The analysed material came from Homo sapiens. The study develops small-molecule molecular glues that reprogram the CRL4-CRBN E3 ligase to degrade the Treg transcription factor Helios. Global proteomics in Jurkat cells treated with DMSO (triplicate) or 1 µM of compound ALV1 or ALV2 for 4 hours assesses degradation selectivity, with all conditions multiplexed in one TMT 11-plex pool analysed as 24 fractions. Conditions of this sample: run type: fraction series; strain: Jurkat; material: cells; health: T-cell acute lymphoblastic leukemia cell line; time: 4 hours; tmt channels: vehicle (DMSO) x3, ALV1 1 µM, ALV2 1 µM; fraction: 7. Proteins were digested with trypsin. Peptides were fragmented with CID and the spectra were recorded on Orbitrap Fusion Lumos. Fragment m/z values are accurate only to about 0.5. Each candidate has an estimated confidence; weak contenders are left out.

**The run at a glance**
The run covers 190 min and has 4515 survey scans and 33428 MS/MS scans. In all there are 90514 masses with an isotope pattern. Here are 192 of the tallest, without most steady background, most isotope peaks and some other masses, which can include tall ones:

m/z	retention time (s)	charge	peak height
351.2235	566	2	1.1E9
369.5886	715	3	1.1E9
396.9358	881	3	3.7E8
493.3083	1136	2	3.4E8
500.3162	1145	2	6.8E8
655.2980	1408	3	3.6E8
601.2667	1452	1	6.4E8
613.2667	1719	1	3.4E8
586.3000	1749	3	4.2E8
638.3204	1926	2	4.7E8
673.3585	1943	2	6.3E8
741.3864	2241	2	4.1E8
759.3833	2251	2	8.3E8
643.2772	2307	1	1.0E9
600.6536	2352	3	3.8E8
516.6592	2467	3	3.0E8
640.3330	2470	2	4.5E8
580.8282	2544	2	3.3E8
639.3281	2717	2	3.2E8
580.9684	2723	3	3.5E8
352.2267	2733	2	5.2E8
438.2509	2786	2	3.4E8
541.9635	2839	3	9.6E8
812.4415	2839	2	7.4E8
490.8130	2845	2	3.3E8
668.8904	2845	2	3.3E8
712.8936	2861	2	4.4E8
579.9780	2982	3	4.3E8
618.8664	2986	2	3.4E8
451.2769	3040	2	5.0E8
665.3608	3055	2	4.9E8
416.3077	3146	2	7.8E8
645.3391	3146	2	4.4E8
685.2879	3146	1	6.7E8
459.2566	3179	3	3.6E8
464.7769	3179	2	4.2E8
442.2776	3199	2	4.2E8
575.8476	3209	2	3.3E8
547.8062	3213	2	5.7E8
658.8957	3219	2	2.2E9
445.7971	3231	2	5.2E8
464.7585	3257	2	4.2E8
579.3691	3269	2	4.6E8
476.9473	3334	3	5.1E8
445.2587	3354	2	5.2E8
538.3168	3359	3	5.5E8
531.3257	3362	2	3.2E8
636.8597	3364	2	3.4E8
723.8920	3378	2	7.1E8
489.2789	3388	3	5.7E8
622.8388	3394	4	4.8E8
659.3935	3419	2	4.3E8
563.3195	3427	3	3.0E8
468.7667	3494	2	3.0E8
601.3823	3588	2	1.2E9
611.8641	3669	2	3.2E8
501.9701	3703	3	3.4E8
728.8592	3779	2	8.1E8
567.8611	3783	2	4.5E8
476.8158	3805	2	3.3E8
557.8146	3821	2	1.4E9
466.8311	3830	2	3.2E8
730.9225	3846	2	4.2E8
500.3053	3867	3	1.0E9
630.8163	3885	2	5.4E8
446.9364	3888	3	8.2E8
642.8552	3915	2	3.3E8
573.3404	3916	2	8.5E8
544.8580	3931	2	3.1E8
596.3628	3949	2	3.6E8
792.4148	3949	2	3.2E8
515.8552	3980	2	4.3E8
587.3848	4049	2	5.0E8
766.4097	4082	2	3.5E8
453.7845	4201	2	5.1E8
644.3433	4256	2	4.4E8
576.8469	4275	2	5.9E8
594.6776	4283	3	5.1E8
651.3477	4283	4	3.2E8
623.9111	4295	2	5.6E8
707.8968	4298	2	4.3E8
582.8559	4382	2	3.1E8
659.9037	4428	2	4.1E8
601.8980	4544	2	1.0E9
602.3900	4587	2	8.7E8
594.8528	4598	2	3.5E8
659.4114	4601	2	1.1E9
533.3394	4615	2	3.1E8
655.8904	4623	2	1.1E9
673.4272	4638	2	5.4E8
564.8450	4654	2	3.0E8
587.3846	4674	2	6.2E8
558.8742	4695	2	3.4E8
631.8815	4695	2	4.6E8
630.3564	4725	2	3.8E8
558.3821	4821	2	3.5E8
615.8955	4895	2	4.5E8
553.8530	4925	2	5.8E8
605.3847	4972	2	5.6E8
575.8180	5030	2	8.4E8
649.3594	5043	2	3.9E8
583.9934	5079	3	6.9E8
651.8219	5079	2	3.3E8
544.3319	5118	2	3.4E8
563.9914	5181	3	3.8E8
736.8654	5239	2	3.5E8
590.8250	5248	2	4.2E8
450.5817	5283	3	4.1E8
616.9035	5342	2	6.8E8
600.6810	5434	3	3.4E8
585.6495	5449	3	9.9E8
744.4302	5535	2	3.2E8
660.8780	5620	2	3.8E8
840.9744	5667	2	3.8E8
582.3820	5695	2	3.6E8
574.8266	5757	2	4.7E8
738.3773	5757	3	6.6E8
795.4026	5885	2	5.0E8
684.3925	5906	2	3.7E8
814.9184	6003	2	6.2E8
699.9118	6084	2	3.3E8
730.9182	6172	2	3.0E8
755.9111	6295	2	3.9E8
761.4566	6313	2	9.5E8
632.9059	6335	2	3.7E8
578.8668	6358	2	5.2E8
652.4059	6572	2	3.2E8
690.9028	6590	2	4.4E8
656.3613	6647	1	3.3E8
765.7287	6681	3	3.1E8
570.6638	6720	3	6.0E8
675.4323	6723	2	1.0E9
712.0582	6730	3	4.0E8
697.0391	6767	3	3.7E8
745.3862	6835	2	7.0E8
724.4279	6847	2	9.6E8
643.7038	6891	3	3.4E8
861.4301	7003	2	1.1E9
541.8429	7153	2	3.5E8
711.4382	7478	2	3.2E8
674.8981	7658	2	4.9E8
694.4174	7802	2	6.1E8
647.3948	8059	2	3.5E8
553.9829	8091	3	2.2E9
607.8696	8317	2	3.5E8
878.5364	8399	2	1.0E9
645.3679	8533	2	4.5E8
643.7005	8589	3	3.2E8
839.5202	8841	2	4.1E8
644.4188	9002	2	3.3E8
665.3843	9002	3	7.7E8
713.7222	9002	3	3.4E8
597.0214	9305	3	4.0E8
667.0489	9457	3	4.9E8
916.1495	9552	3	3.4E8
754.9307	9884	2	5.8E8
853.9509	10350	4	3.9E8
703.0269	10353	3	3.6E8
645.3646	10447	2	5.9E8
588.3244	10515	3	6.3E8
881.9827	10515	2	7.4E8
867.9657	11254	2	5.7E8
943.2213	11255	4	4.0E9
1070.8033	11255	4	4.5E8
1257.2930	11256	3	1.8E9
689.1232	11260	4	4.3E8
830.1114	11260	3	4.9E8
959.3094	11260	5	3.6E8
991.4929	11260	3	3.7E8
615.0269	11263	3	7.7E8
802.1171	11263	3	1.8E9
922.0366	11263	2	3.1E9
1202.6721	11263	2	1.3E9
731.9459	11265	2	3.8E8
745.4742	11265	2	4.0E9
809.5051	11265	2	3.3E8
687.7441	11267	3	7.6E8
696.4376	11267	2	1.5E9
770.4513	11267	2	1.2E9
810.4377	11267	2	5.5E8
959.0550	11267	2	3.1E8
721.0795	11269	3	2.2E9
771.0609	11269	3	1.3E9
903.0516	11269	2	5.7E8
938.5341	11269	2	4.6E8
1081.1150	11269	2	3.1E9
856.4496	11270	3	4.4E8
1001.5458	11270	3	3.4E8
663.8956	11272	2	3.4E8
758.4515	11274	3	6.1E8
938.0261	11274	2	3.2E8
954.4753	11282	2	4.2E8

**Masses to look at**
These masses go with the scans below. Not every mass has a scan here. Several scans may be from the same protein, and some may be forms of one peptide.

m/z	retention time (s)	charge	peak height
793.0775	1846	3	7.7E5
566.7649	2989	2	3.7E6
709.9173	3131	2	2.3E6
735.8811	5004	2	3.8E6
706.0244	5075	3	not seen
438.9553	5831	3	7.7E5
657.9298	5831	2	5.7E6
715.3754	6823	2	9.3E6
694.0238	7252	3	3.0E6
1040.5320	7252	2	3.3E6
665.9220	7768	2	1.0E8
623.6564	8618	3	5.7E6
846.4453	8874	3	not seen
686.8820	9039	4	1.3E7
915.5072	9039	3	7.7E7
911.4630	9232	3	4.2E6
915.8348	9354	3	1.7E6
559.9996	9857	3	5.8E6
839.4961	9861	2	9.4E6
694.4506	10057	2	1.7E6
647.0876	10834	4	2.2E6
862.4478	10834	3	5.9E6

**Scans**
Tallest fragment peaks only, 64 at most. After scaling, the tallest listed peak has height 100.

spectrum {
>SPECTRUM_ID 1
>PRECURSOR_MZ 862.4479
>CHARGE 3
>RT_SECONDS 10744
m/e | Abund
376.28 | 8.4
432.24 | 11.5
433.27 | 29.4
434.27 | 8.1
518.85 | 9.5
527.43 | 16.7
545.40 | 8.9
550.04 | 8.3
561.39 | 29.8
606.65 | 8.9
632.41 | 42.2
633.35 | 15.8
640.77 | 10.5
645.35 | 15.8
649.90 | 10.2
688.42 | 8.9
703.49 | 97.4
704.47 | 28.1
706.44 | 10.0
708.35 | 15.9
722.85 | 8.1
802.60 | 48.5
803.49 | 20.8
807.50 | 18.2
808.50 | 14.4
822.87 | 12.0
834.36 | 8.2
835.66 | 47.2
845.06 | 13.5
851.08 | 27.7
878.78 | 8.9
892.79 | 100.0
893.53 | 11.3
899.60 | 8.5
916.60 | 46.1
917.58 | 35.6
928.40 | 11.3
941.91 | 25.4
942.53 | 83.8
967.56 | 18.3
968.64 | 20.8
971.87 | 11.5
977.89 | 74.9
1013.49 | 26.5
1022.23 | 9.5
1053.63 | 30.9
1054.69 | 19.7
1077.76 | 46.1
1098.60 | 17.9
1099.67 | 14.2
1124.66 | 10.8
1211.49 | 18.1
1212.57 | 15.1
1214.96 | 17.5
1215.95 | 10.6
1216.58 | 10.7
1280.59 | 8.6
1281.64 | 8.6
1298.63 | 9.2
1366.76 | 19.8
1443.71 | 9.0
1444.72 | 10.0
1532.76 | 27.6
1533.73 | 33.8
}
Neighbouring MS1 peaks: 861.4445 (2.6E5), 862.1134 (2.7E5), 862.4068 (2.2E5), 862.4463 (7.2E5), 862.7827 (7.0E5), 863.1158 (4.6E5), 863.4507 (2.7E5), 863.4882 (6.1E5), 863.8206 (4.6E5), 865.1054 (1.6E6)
Top hit: (+229.16)-SDIYVC(+57.02)MISYAHNVAAQGK(+229.16)
Reliability: 99%
Source protein: Rab GDP dissociation inhibitor alpha (GDI1, P31150)
Marked peaks: {"376.28": "y1", "432.24": "b2", "433.27": "y2", "434.27": "y2 M+1", "527.43": "y8^2 or b3-H2O", "545.40": "b3", "561.39": "y3", "632.41": "y4", "633.35": "y4 M+1", "649.90": "b9^2", "703.49": "y5", "704.47": "y5 M+1", "708.35": "b4", "802.60": "y6", "803.49": "y6 M+1", "807.50": "b5", "835.66": "b12^2", "892.79": "b13^2", "899.60": "y7-NH3", "916.60": "y7", "941.91": "b14^2", "967.56": "b6", "968.64": "b15-H2O^2", "977.89": "b15^2", "1013.49": "b16^2", "1053.63": "y8", "1054.69": "y8 M+1", "1077.76": "y17^2", "1098.60": "b7", "1099.67": "b7 M+1", "1124.66": "y9", "1298.63": "b9", "1443.71": "b10-H2O", "1444.72": "b10-H2O M+1", "1532.76": "b11"}

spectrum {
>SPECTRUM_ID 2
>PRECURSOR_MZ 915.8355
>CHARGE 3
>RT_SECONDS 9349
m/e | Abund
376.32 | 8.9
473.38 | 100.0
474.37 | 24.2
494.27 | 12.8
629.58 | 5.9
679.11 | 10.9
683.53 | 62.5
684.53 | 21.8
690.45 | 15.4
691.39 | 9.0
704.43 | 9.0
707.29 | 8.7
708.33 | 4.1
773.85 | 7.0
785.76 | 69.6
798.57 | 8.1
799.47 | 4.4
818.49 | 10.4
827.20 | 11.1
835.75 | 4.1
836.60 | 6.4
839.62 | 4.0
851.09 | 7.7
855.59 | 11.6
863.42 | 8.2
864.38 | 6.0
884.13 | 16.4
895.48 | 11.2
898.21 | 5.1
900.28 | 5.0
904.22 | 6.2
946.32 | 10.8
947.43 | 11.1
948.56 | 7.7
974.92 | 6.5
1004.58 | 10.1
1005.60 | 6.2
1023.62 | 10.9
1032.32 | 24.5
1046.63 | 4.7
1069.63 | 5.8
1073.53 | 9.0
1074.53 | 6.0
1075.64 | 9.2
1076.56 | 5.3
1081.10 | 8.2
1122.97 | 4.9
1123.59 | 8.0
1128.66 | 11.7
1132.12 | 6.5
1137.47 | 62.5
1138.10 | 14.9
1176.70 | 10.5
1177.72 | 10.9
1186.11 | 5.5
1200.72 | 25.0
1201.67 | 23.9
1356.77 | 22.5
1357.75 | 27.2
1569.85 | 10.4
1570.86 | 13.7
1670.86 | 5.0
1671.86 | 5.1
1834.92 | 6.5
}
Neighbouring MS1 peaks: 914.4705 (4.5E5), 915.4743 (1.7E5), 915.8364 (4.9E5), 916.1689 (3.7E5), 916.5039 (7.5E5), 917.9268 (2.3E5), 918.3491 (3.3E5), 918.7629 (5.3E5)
Top hit: (+229.16)-YTPVQQ(+0.98)GPVGVNVTYGGDPIPK(+229.16)
Reliability: 85%
Lower-ranked matches: (+229.16)-YTPVQ(+0.98)QGPVGVNVTYGGDPIPK(+229.16) - 10%
The fragments leave the site open.
Source protein: Filamin-A (FLNA, P21333)
Marked peaks (best match): {"376.32": "y1", "473.38": "y2", "474.37": "y2 M+1", "494.27": "b2", "679.11": "b11^2", "683.53": "y4", "684.53": "y4 M+1", "690.45": "b4", "691.39": "b4 M+1", "785.76": "b13^2", "798.57": "y5", "799.47": "y5 M+1", "818.49": "b5", "827.20": "b14-H2O^2", "855.59": "y6", "895.48": "y7-NH3", "900.28": "y16^2", "946.32": "b16^2", "947.43": "b6", "948.56": "b6 M+1", "1004.58": "b7", "1005.60": "b7 M+1", "1032.32": "b18^2", "1075.64": "y8", "1076.56": "y8 M+1", "1137.47": "b20^2", "1176.70": "y9", "1186.11": "b21^2", "1200.72": "b9", "1356.77": "b11", "1569.85": "b13", "1670.86": "b14", "1671.86": "b14 M+1"}

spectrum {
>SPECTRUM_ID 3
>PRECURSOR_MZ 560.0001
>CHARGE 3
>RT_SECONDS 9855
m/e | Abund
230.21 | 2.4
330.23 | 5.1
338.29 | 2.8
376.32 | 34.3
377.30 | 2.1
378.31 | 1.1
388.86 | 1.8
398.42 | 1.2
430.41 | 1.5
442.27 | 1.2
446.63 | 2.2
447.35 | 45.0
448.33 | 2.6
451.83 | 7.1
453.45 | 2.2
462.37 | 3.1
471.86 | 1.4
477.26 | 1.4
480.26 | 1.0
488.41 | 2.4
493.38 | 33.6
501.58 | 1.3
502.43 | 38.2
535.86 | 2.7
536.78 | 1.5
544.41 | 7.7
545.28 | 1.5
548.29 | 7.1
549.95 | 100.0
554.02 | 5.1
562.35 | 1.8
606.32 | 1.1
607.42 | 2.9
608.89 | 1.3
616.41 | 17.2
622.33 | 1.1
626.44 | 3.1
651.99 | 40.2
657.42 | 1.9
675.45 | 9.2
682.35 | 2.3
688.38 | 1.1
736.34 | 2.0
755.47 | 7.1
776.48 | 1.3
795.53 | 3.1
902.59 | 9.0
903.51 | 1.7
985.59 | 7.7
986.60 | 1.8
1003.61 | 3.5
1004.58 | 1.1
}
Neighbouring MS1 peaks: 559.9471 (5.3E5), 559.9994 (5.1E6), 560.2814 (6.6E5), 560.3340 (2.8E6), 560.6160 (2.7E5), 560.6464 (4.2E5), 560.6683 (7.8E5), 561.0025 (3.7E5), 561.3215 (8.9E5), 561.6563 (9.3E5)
Top hit: (+229.16)-SLPVEFTIDAK(+229.16)
Reliability: 99%
Source protein: Filamin-A (FLNA, P21333)
Marked peaks: {"338.29": "y4^2", "376.32": "y1", "377.30": "y1 M+1", "447.35": "y2", "448.33": "y2 M+1", "451.83": "b6^2", "453.45": "y6-H2O^2", "462.37": "y6^2", "493.38": "b7-H2O^2", "502.43": "b7^2", "544.41": "y3-H2O", "545.28": "y3-H2O M+1", "549.95": "b8-H2O^2", "607.42": "b9-H2O^2", "626.44": "b4", "651.99": "b10^2", "675.45": "y4", "755.47": "b5", "776.48": "y5", "902.59": "b6", "903.51": "b6 M+1", "985.59": "b7-H2O", "986.60": "b7-H2O M+1", "1003.61": "b7", "1004.58": "b7 M+1"}

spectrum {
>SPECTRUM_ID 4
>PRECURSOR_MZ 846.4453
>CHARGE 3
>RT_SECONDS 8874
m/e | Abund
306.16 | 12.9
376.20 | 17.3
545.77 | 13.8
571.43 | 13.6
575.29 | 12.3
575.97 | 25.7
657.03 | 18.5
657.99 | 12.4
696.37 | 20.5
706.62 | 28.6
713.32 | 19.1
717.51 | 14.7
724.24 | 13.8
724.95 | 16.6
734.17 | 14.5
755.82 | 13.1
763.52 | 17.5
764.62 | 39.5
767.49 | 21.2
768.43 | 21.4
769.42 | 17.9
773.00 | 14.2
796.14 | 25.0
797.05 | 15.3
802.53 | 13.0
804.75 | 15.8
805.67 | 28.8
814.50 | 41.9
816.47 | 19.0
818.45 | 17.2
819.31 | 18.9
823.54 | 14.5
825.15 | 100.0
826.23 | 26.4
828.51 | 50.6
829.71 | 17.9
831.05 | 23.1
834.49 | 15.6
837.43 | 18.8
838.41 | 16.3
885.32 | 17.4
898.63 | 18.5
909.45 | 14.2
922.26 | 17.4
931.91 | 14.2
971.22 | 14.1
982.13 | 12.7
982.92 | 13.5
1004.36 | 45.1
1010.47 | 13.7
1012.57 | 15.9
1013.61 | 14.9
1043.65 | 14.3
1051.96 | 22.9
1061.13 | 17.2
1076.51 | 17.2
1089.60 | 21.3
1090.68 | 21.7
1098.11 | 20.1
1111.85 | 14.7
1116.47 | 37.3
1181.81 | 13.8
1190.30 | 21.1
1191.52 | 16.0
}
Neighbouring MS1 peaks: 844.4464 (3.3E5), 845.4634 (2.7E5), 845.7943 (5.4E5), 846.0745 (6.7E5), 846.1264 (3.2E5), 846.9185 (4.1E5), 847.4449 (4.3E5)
Top hit: no reliable match

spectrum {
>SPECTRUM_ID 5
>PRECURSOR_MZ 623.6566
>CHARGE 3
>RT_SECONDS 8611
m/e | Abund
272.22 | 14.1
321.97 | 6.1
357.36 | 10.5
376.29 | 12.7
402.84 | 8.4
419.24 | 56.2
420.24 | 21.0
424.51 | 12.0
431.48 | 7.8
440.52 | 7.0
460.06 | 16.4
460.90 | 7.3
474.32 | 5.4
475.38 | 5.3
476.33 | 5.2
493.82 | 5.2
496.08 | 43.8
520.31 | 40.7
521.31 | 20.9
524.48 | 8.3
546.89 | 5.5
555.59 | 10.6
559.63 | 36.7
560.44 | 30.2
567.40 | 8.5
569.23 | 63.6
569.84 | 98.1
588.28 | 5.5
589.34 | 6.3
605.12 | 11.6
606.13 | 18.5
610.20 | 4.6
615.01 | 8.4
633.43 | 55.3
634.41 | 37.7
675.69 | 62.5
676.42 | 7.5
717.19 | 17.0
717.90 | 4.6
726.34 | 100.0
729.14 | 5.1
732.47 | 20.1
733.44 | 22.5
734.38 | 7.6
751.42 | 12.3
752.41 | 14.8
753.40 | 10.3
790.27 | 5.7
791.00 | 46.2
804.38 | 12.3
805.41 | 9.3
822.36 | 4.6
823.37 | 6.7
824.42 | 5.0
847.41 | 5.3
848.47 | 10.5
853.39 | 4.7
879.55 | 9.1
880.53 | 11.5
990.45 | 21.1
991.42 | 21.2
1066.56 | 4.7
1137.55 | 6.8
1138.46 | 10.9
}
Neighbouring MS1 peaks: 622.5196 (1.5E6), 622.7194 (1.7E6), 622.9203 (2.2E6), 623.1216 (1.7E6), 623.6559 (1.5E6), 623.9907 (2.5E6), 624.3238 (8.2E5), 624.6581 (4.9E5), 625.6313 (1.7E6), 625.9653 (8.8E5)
Top hit: (+229.16)-TNQC(+57.02)AGEFVITFPR
Reliability: 99%
Source protein: Lysine-specific demethylase 5C (KDM5C, P41229) (or a close relative)
Marked peaks: {"272.22": "y2", "402.84": "b5^2", "419.24": "y3", "420.24": "y3 M+1", "440.52": "y7^2", "496.08": "b7^2", "520.31": "y4", "524.48": "y9-H2O^2", "569.23": "b8^2 or y10^2", "633.43": "y5", "675.69": "b10^2", "726.34": "b11^2", "732.47": "y6", "733.44": "b4", "734.38": "b4 M+1", "804.38": "b5", "879.55": "y7", "990.45": "b7", "1137.55": "b8"}

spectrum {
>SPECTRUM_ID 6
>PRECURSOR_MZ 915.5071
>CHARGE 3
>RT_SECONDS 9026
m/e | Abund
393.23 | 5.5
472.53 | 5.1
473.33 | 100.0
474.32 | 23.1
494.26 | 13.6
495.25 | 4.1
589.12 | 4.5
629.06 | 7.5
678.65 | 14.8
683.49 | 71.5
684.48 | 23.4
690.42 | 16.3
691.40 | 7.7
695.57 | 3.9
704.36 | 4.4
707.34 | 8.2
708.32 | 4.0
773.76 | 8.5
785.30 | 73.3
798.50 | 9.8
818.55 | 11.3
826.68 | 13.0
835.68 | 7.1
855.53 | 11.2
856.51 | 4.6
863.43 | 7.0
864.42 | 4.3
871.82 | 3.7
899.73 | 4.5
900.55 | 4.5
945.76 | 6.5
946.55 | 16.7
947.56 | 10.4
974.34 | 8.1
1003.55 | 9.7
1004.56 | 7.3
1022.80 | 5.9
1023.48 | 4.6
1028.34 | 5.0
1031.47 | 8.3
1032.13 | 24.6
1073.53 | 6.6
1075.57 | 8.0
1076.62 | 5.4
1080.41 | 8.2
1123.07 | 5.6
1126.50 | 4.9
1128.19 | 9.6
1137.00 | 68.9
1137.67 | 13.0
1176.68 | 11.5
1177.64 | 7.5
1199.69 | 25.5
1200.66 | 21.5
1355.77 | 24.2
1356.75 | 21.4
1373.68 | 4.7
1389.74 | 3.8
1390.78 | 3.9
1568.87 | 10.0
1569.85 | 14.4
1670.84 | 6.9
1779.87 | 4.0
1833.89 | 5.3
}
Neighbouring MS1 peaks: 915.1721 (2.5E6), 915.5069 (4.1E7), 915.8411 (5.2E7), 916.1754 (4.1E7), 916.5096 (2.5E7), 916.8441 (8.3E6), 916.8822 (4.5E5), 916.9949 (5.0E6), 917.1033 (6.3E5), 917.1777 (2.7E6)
Compared with scan 2, the neutral mass is about 0.99 Da lighter. Recurring here: that scan's b13^2, b20^2, y2, y4, y5, y6, y8 and y9.
Top hit: (+229.16)-YTPVQQGPVGVNVTYGGDPIPK(+229.16)
Reliability: 99%
Source protein: Filamin-A (FLNA, P21333)
Marked peaks: {"393.23": "b1", "473.33": "y2", "474.32": "y2 M+1", "494.26": "b2", "495.25": "b2 M+1", "678.65": "b11^2", "683.49": "y4", "684.48": "y4 M+1", "690.42": "b4", "691.40": "b4 M+1", "695.57": "y11^2", "773.76": "y13^2", "785.30": "b13^2", "798.50": "y5", "818.55": "b5", "826.68": "b14-H2O^2", "835.68": "b14^2", "855.53": "y6", "856.51": "y6 M+1", "945.76": "b16^2", "946.55": "b6", "947.56": "b6 M+1", "974.34": "b17^2", "1003.55": "b7", "1004.56": "b7 M+1", "1028.34": "y18^2", "1031.47": "b18^2", "1075.57": "y8", "1076.62": "y8 M+1", "1080.41": "b19^2", "1137.00": "b20^2", "1176.68": "y9", "1177.64": "y9 M+1", "1199.69": "b9", "1200.66": "b9 M+1", "1355.77": "b11", "1356.75": "b11 M+1", "1389.74": "y11", "1390.78": "y11 M+1", "1568.87": "b13"}

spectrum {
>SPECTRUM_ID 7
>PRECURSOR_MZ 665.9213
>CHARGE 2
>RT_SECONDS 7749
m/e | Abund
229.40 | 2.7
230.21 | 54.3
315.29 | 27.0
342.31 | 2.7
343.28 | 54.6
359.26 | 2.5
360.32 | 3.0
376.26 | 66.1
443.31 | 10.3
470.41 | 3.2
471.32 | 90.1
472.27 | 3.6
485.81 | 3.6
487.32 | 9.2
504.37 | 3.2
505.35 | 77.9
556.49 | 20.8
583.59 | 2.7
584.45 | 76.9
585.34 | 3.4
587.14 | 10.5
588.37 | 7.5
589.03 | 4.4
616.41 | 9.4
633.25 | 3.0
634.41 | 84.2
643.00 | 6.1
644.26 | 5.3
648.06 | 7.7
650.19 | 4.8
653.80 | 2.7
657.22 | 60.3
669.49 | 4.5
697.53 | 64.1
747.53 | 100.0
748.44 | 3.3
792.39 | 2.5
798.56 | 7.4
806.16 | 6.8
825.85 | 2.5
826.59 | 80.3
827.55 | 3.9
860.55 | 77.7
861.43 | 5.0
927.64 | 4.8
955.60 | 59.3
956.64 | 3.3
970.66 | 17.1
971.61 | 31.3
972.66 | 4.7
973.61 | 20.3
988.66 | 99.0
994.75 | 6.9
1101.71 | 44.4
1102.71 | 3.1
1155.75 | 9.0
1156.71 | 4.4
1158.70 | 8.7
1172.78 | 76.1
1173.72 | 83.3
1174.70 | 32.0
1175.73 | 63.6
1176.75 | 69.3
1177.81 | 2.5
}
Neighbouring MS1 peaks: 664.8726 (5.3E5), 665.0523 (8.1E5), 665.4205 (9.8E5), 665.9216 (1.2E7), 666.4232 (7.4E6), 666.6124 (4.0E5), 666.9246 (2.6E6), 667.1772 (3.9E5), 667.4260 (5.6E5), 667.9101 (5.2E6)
Top hit: (+229.16)-LQLLEEK(+229.16)
Reliability: 50%
Lower-ranked matches: (+229.16)-LQILEEK(+229.16) - 50%
These differ only by I and L, which have the same mass.
Source protein: Cell division cycle and apoptosis regulator protein 1 (CCAR1, Q8IX12) (or a close relative)
Marked peaks (best match): {"315.29": "a1", "343.28": "b1", "359.26": "y1-NH3", "376.26": "y1", "443.31": "a2", "471.32": "b2", "472.27": "b2 M+1", "487.32": "y2-H2O", "505.35": "y2", "556.49": "a3", "584.45": "b3", "585.34": "b3 M+1", "616.41": "y3-H2O", "634.41": "y3", "657.22": "parent-H2O^2", "669.49": "a4", "697.53": "b4", "747.53": "y4", "748.44": "y4 M+1", "798.56": "a5", "826.59": "b5", "827.55": "b5 M+1", "860.55": "y5", "861.43": "y5 M+1", "927.64": "a6", "955.60": "b6", "956.64": "b6 M+1", "970.66": "y6-H2O", "988.66": "y6"}

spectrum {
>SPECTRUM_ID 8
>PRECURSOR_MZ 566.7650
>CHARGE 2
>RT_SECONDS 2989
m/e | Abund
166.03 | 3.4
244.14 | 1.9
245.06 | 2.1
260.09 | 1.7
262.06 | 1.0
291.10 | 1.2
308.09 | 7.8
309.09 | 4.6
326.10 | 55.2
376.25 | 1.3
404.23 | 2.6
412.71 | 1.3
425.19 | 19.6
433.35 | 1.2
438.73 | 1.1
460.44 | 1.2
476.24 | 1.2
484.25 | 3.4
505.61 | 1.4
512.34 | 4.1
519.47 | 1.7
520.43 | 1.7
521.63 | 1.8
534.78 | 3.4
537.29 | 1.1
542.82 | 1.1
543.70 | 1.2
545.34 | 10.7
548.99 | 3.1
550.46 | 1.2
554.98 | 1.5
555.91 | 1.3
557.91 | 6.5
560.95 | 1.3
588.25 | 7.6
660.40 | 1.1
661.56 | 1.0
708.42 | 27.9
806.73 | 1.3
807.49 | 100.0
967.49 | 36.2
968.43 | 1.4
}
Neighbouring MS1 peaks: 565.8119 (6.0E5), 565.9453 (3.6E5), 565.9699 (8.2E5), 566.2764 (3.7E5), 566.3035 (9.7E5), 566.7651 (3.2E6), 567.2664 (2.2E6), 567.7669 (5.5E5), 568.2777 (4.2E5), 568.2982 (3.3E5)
Compared with scan 1, this peptide measures about 1452.81 Da lighter. The peaks in common include scan 1's b3, b4, b5 and b6.
Top hit: (+229.16)-SDIYVC(+57.02)M(+15.99)
Reliability: 99%
Source protein: Rab GDP dissociation inhibitor alpha (GDI1, P31150) (or a close relative)
Marked peaks: {"166.03": "y1", "308.09": "y2-H2O", "326.10": "y2", "404.23": "a2", "425.19": "y3", "545.34": "b3", "557.91": "parent-H2O^2", "588.25": "y4", "708.42": "b4", "807.49": "b5", "967.49": "b6", "968.43": "b6 M+1"}

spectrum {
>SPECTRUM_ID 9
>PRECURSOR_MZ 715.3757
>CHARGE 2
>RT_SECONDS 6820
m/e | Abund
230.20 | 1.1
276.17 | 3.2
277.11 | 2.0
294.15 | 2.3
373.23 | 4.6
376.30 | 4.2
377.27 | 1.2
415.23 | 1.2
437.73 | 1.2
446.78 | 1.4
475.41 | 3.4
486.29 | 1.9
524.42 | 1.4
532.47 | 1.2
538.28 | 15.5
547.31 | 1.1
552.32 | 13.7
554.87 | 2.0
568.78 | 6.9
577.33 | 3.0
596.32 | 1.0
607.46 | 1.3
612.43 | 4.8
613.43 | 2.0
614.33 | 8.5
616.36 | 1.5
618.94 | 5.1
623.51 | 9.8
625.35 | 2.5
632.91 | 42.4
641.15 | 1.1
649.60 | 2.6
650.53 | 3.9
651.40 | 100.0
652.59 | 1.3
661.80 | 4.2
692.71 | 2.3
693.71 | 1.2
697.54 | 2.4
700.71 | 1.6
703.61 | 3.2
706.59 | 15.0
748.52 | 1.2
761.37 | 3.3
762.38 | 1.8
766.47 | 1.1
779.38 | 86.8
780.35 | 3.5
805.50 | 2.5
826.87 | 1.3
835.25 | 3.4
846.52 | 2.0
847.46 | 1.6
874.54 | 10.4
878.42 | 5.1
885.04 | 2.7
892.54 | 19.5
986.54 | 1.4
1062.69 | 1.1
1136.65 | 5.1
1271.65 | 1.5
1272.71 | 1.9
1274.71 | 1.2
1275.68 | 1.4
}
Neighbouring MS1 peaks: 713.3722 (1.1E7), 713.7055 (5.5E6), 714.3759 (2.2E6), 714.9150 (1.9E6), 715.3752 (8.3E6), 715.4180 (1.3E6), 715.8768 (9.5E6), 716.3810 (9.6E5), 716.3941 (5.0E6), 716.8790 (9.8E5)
Top hit: (+229.16)-GQHVPGSPFQF
Reliability: 99%
Source protein: Filamin-A (FLNA, P21333) (or a close relative)
Marked peaks: {"276.17": "y2-H2O", "294.15": "y2", "538.28": "y4", "552.32": "b3", "568.78": "b9^2", "623.51": "a4", "625.35": "y5", "632.91": "b10^2", "651.40": "b4", "652.59": "b4 M+1", "706.59": "parent-H2O^2", "761.37": "y7-H2O", "779.38": "y7", "780.35": "y7 M+1", "805.50": "b6", "874.54": "b7-H2O", "878.42": "y8", "892.54": "b7", "1136.65": "b9"}

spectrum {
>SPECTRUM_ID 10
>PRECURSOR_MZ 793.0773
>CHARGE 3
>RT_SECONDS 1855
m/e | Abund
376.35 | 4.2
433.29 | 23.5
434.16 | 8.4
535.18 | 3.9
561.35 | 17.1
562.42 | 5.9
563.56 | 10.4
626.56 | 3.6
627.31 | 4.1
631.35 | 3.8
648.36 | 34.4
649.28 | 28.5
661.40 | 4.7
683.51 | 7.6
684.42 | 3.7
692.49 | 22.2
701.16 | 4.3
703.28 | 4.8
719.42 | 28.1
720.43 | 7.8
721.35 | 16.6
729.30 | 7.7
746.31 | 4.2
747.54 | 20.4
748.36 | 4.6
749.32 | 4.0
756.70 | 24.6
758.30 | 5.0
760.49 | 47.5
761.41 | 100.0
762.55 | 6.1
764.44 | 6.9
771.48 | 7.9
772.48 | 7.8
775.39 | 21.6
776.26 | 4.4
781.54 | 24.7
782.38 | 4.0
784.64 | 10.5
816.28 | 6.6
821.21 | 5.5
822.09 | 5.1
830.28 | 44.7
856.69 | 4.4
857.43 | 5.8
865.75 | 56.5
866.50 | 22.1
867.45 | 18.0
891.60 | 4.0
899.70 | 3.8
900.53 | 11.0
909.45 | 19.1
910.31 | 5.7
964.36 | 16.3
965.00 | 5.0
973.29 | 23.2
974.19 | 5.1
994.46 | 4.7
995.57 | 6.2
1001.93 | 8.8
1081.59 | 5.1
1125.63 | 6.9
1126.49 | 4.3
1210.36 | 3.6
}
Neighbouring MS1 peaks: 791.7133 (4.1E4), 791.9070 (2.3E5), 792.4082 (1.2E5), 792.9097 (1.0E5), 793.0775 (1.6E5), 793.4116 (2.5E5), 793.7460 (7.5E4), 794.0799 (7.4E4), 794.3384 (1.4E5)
Top hit: (+229.16)-VHSEVQTDGNSQFASQGK(+229.16)
Reliability: 99%
Source protein: Coiled-coil domain-containing protein 14 (CCDC14, Q49A88)
Marked peaks: {"376.35": "y1", "433.29": "y2", "434.16": "y2 M+1", "561.35": "y3", "562.42": "y3 M+1", "563.56": "b8^2", "631.35": "y4-NH3", "648.36": "y4", "692.49": "b11^2", "719.42": "y5", "720.43": "y5 M+1", "747.54": "b12-H2O^2", "756.70": "b12^2", "781.54": "b5", "782.38": "b5 M+1", "830.28": "b13^2", "865.75": "b14^2", "866.50": "y6", "909.45": "b6", "910.31": "b6 M+1", "973.29": "b16^2", "994.46": "y7", "1001.93": "b17^2", "1081.59": "y8", "1125.63": "b8", "1126.49": "b8 M+1"}

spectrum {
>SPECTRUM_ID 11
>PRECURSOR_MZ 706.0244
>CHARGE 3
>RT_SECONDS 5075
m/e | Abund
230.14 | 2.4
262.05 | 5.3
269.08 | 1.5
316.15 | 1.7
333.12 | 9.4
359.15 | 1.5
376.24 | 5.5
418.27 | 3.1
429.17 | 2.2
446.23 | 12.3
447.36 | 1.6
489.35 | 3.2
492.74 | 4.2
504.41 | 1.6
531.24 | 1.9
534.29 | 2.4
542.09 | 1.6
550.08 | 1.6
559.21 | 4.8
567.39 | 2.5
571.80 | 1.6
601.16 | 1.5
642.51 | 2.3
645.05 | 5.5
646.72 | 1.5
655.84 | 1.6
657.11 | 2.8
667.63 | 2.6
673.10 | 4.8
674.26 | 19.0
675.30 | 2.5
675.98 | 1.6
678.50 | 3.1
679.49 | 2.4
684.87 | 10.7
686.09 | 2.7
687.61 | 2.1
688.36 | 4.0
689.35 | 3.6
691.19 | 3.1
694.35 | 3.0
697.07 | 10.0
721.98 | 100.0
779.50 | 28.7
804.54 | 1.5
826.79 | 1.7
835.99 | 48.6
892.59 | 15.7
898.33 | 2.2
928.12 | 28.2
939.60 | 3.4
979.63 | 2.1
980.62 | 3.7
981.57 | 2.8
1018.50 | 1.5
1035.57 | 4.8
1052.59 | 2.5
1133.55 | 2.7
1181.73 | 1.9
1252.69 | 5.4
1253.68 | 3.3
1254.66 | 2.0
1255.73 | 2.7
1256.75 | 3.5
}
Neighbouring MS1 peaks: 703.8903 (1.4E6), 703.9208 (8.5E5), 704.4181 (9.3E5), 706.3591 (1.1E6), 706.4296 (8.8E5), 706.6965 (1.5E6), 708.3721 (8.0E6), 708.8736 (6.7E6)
Top hit: NM(+15.99)AILDPPDADHLYSAK(+229.16)
Reliability: 99%
Source protein: Cell division cycle and apoptosis regulator protein 1 (CCAR1, Q8IX12)
Marked peaks: {"262.05": "b2", "333.12": "b3", "376.24": "y1", "446.23": "b4", "534.29": "y3", "559.21": "b5", "567.39": "y8^2", "674.26": "b6", "675.30": "b6 M+1", "721.98": "y11^2", "779.50": "y12^2", "835.99": "y13^2", "892.59": "y14^2", "928.12": "y15^2", "1133.55": "y8"}

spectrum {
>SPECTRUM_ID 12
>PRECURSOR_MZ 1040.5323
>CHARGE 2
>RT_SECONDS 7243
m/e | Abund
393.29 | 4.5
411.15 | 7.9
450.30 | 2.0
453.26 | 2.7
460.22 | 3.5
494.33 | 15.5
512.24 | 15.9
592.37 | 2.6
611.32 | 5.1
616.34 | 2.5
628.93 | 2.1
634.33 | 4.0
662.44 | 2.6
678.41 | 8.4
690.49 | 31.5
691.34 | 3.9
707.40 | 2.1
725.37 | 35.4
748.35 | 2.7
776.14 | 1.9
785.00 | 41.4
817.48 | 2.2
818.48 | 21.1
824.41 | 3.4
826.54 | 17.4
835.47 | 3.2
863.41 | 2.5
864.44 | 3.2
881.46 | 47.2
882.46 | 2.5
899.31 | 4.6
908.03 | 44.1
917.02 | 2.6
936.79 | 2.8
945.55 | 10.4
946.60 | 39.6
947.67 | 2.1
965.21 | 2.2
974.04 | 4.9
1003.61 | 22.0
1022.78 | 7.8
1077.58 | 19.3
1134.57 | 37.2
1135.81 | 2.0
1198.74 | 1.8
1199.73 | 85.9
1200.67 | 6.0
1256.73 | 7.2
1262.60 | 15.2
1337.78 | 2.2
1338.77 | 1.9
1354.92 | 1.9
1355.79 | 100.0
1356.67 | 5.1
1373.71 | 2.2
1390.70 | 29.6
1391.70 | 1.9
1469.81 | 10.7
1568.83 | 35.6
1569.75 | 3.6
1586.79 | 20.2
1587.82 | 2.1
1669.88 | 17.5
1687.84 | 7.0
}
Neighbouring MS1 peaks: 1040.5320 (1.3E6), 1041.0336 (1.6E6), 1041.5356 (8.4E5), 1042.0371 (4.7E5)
Relative to scan 6, this peptide measures about 664.45 Da lighter. The peaks in common include scan 6's b2, b4, b5, b6, b7, b9, b11 and b13. Shifted by that mass: that scan's y8 to 411.15 (y4 here), y9 to 512.24 (y5 here), y11 to 725.37 (y7 here).
Top hit: (+229.16)-YTPVQQGPVGVNVTYGGD
Reliability: 99%
Source protein: Filamin-A (FLNA, P21333)
Marked peaks: {"393.29": "b1", "411.15": "y4", "494.33": "b2", "512.24": "y5", "611.32": "y6", "662.44": "a4", "690.49": "b4", "691.34": "b4 M+1", "707.40": "y7-H2O", "725.37": "y7", "818.48": "b5", "824.41": "y8", "863.41": "y9-H2O", "864.44": "y9-NH3", "881.46": "y9", "882.46": "y9 M+1", "946.60": "b6", "947.67": "b6 M+1", "1003.61": "b7", "1077.58": "y11", "1134.57": "y12", "1199.73": "b9", "1200.67": "b9 M+1", "1256.73": "b10", "1262.60": "y13", "1337.78": "b11-H2O", "1355.79": "b11", "1356.67": "b11 M+1", "1373.71": "y14-NH3", "1390.70": "y14", "1391.70": "y14 M+1", "1469.81": "b12", "1568.83": "b13", "1586.79": "y16", "1587.82": "y16 M+1", "1669.88": "b14 or y17-H2O", "1687.84": "y17"}

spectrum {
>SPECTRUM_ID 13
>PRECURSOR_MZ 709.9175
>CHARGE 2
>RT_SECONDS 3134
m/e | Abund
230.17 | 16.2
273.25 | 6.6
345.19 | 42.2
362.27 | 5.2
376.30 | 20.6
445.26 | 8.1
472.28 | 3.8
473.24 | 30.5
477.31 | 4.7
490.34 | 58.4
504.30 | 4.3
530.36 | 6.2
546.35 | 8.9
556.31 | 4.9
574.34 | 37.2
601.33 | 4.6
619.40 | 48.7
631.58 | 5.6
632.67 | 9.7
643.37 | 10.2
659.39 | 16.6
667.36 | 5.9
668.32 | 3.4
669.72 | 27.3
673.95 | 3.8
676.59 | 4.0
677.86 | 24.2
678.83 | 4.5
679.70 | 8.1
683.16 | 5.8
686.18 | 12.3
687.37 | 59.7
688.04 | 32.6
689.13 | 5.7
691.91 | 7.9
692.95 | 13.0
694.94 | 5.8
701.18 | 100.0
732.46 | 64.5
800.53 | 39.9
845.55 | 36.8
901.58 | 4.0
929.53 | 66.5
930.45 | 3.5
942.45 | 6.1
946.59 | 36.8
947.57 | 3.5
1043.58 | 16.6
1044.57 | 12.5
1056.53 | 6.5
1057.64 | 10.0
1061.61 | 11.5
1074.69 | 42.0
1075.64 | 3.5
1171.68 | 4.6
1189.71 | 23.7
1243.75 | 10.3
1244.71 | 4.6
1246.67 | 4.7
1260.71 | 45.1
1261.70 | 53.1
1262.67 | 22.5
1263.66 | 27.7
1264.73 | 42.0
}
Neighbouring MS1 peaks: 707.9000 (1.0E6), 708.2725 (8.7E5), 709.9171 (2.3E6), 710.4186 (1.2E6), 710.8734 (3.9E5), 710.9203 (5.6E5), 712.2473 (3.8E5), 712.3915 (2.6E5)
Top hit: (+229.16)-DQTILENK(+229.16)
Reliability: 99%
Source protein: Coiled-coil domain-containing protein 14 (CCDC14, Q49A88)
Marked peaks: {"345.19": "b1", "376.30": "y1", "445.26": "a2", "472.28": "y2-H2O", "473.24": "b2", "490.34": "y2", "546.35": "a3", "556.31": "b3-H2O", "574.34": "b3", "601.33": "y3-H2O", "619.40": "y3", "659.39": "a4", "687.37": "b4", "701.18": "parent-H2O^2", "732.46": "y4", "800.53": "b5", "845.55": "y5", "901.58": "a6", "929.53": "b6", "930.45": "b6 M+1", "946.59": "y6", "947.57": "y6 M+1", "1043.58": "b7", "1044.57": "b7 M+1", "1057.64": "y7-NH3", "1074.69": "y7", "1075.64": "y7 M+1"}

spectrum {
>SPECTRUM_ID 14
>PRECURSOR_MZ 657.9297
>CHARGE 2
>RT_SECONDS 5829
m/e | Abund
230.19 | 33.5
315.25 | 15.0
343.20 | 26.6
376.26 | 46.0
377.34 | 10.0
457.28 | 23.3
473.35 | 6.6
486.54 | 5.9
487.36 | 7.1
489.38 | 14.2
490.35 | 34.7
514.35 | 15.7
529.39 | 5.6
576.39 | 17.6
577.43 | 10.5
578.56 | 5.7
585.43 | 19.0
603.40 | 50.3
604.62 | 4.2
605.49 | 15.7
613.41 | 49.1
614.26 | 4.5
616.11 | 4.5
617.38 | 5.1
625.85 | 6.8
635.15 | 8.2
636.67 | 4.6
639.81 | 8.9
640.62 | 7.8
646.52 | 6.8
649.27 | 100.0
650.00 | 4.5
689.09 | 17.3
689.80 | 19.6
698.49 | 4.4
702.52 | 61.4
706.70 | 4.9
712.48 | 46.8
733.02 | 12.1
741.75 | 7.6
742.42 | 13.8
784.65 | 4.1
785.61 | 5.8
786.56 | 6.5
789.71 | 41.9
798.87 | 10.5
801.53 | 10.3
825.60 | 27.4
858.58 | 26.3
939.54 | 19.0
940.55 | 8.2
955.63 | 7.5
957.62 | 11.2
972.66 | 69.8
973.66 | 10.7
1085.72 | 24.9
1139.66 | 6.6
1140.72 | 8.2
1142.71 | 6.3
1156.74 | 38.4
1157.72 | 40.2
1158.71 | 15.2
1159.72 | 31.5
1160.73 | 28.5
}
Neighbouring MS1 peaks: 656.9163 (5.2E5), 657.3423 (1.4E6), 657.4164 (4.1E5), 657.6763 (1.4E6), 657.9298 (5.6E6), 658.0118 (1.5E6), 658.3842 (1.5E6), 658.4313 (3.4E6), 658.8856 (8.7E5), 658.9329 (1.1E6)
Top hit: (+229.16)-LNGVVLNK(+229.16)
Reliability: 99%
Source protein: Solute carrier family 12 member 7 (SLC12A7, Q9Y666)
Marked peaks: {"315.25": "a1", "343.20": "b1", "376.26": "y1", "377.34": "y1 M+1", "457.28": "b2", "473.35": "y2-NH3", "490.35": "y2", "514.35": "b3", "585.43": "y3-H2O or a4", "603.40": "y3", "613.41": "b4", "614.26": "b4 M+1", "649.27": "parent-H2O^2", "702.52": "y4", "712.48": "b5", "784.65": "y5-NH3", "801.53": "y5", "825.60": "b6", "858.58": "y6", "939.54": "b7", "940.55": "b7 M+1", "955.63": "y7-NH3", "972.66": "y7", "973.66": "y7 M+1"}

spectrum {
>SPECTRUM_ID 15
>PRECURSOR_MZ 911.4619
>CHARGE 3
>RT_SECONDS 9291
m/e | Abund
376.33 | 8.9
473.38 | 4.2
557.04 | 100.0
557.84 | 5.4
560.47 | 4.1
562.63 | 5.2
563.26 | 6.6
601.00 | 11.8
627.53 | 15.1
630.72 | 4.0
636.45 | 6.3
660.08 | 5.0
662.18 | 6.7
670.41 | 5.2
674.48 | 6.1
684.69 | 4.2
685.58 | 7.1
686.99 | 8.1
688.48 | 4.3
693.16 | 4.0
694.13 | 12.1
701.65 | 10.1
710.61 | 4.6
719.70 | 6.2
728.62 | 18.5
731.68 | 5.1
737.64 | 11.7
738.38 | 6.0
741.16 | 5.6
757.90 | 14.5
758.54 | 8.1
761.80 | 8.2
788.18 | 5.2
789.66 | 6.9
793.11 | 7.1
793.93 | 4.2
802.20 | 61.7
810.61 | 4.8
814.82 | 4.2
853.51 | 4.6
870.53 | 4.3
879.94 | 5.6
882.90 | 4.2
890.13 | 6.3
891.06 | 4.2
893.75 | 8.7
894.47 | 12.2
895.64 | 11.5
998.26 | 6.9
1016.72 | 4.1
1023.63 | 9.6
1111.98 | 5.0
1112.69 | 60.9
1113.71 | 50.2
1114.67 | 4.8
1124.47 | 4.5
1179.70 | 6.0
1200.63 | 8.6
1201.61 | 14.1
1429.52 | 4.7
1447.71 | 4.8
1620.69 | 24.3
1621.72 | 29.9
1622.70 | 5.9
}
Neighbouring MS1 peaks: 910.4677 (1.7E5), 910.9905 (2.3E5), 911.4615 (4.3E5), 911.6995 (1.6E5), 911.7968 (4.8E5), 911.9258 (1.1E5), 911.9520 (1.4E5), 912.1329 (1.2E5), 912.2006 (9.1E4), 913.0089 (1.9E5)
Top hit: (+229.16)-LM(+15.99)C(+57.02)TGSQTFDSFPPETQALK(+229.16)
Reliability: 99%
Source protein: Elongation factor-like GTPase 1 (EFL1, Q7Z2Z2)
Marked peaks: {"376.33": "y1", "557.04": "y8^2", "560.47": "y3", "670.41": "y4-H2O", "688.48": "y4", "694.13": "b10^2", "728.62": "b11-H2O^2", "731.68": "y11^2", "737.64": "b11^2", "789.66": "y5", "802.20": "b12-H2O^2", "1023.63": "b7", "1112.69": "y8", "1113.71": "y8 M+1", "1124.47": "b8", "1620.69": "b12", "1621.72": "b12 M+1"}

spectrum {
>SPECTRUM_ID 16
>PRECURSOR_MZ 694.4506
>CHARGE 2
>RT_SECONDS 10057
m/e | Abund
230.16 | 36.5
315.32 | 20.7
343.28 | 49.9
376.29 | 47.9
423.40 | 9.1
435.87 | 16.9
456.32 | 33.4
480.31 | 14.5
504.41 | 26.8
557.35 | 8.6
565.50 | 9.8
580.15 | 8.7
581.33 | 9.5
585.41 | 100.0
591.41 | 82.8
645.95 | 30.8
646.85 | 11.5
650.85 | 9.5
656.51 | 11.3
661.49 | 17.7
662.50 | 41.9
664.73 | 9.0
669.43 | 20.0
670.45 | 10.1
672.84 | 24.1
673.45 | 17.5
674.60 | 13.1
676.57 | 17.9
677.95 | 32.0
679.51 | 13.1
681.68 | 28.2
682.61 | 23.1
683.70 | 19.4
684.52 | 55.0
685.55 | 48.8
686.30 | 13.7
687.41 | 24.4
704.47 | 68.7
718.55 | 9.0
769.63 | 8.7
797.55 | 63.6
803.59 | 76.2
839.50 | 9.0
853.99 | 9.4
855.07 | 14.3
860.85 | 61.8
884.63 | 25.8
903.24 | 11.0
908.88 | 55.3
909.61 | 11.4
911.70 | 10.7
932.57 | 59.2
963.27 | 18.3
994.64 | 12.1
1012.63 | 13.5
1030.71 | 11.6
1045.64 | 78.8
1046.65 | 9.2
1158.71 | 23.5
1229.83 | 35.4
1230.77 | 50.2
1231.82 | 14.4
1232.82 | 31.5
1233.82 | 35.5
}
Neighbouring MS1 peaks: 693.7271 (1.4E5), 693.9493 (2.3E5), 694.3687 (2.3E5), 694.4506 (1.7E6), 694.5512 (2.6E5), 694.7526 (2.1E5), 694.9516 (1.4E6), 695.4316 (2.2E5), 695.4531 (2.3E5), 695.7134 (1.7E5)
Top hit: (+229.16)-LLEVLSQK(+229.16)
Reliability: 99%
Source protein: Filamin-A (FLNA, P21333) (or a close relative)
Marked peaks: {"315.32": "a1", "343.28": "b1", "376.29": "y1", "456.32": "b2", "504.41": "y2", "557.35": "a3", "585.41": "b3", "591.41": "y3", "656.51": "a4", "684.52": "b4", "687.41": "y4-NH3", "704.47": "y4", "797.55": "b5", "803.59": "y5", "884.63": "b6", "932.57": "y6", "994.64": "b7-H2O", "1012.63": "b7", "1045.64": "y7", "1046.65": "y7 M+1"}

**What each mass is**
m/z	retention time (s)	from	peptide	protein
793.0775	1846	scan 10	(+229.16)-VHSEVQTDGNSQFASQGK(+229.16)	CCDC14
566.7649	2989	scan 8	(+229.16)-SDIYVC(+57.02)M(+15.99)	GDI1 (or a close relative)
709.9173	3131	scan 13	(+229.16)-DQTILENK(+229.16)	CCDC14
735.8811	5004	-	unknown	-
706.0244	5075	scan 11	NM(+15.99)AILDPPDADHLYSAK(+229.16)	CCAR1
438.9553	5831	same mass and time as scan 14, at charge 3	(+229.16)-LNGVVLNK(+229.16)	SLC12A7
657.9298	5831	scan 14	(+229.16)-LNGVVLNK(+229.16)	SLC12A7
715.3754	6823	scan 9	(+229.16)-GQHVPGSPFQF	FLNA (or a close relative)
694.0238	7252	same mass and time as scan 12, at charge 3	(+229.16)-YTPVQQGPVGVNVTYGGD	FLNA
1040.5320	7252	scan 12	(+229.16)-YTPVQQGPVGVNVTYGGD	FLNA
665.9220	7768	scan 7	(+229.16)-LQLLEEK(+229.16) (I or L uncertain)	CCAR1 (or a close relative)
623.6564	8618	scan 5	(+229.16)-TNQC(+57.02)AGEFVITFPR	KDM5C (or a close relative)
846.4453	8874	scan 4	unknown	-
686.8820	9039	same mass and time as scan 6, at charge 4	(+229.16)-YTPVQQGPVGVNVTYGGDPIPK(+229.16)	FLNA
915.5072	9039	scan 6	(+229.16)-YTPVQQGPVGVNVTYGGDPIPK(+229.16)	FLNA
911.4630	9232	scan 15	(+229.16)-LM(+15.99)C(+57.02)TGSQTFDSFPPETQALK(+229.16)	EFL1
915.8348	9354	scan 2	(+229.16)-YTPVQQ(+0.98)GPVGVNVTYGGDPIPK(+229.16) (site uncertain)	FLNA
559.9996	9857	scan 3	(+229.16)-SLPVEFTIDAK(+229.16)	FLNA
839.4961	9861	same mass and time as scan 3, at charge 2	(+229.16)-SLPVEFTIDAK(+229.16)	FLNA
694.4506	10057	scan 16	(+229.16)-LLEVLSQK(+229.16)	FLNA (or a close relative)
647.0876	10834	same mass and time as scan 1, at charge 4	(+229.16)-SDIYVC(+57.02)MISYAHNVAAQGK(+229.16)	GDI1
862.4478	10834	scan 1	(+229.16)-SDIYVC(+57.02)MISYAHNVAAQGK(+229.16)	GDI1

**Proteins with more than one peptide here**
- Scans 1 and 8: 2 peptides of Rab GDP dissociation inhibitor alpha (GDI1, P31150). These scans cover residues 330-348 of its 447 residues. 1 of the peptides could also come from a close relative.
- Scans 2, 3, 6, 9, 12 and 16: 5 peptides of Filamin-A (FLNA, P21333). These scans cover residues 80-87, 937-958, 1563-1573 and 2218-2228 of its 2647 residues. 2 of the peptides could also come from a close relative.
- Scans 7 and 11: 2 peptides of Cell division cycle and apoptosis regulator protein 1 (CCAR1, Q8IX12). These scans cover residues 432-448 and 1055-1061 of its 1150 residues. 1 of the peptides could also come from a close relative.
- Scans 10 and 13: 2 peptides of Coiled-coil domain-containing protein 14 (CCDC14, Q49A88). These scans cover residues 274-291 and 577-584 of its 953 residues.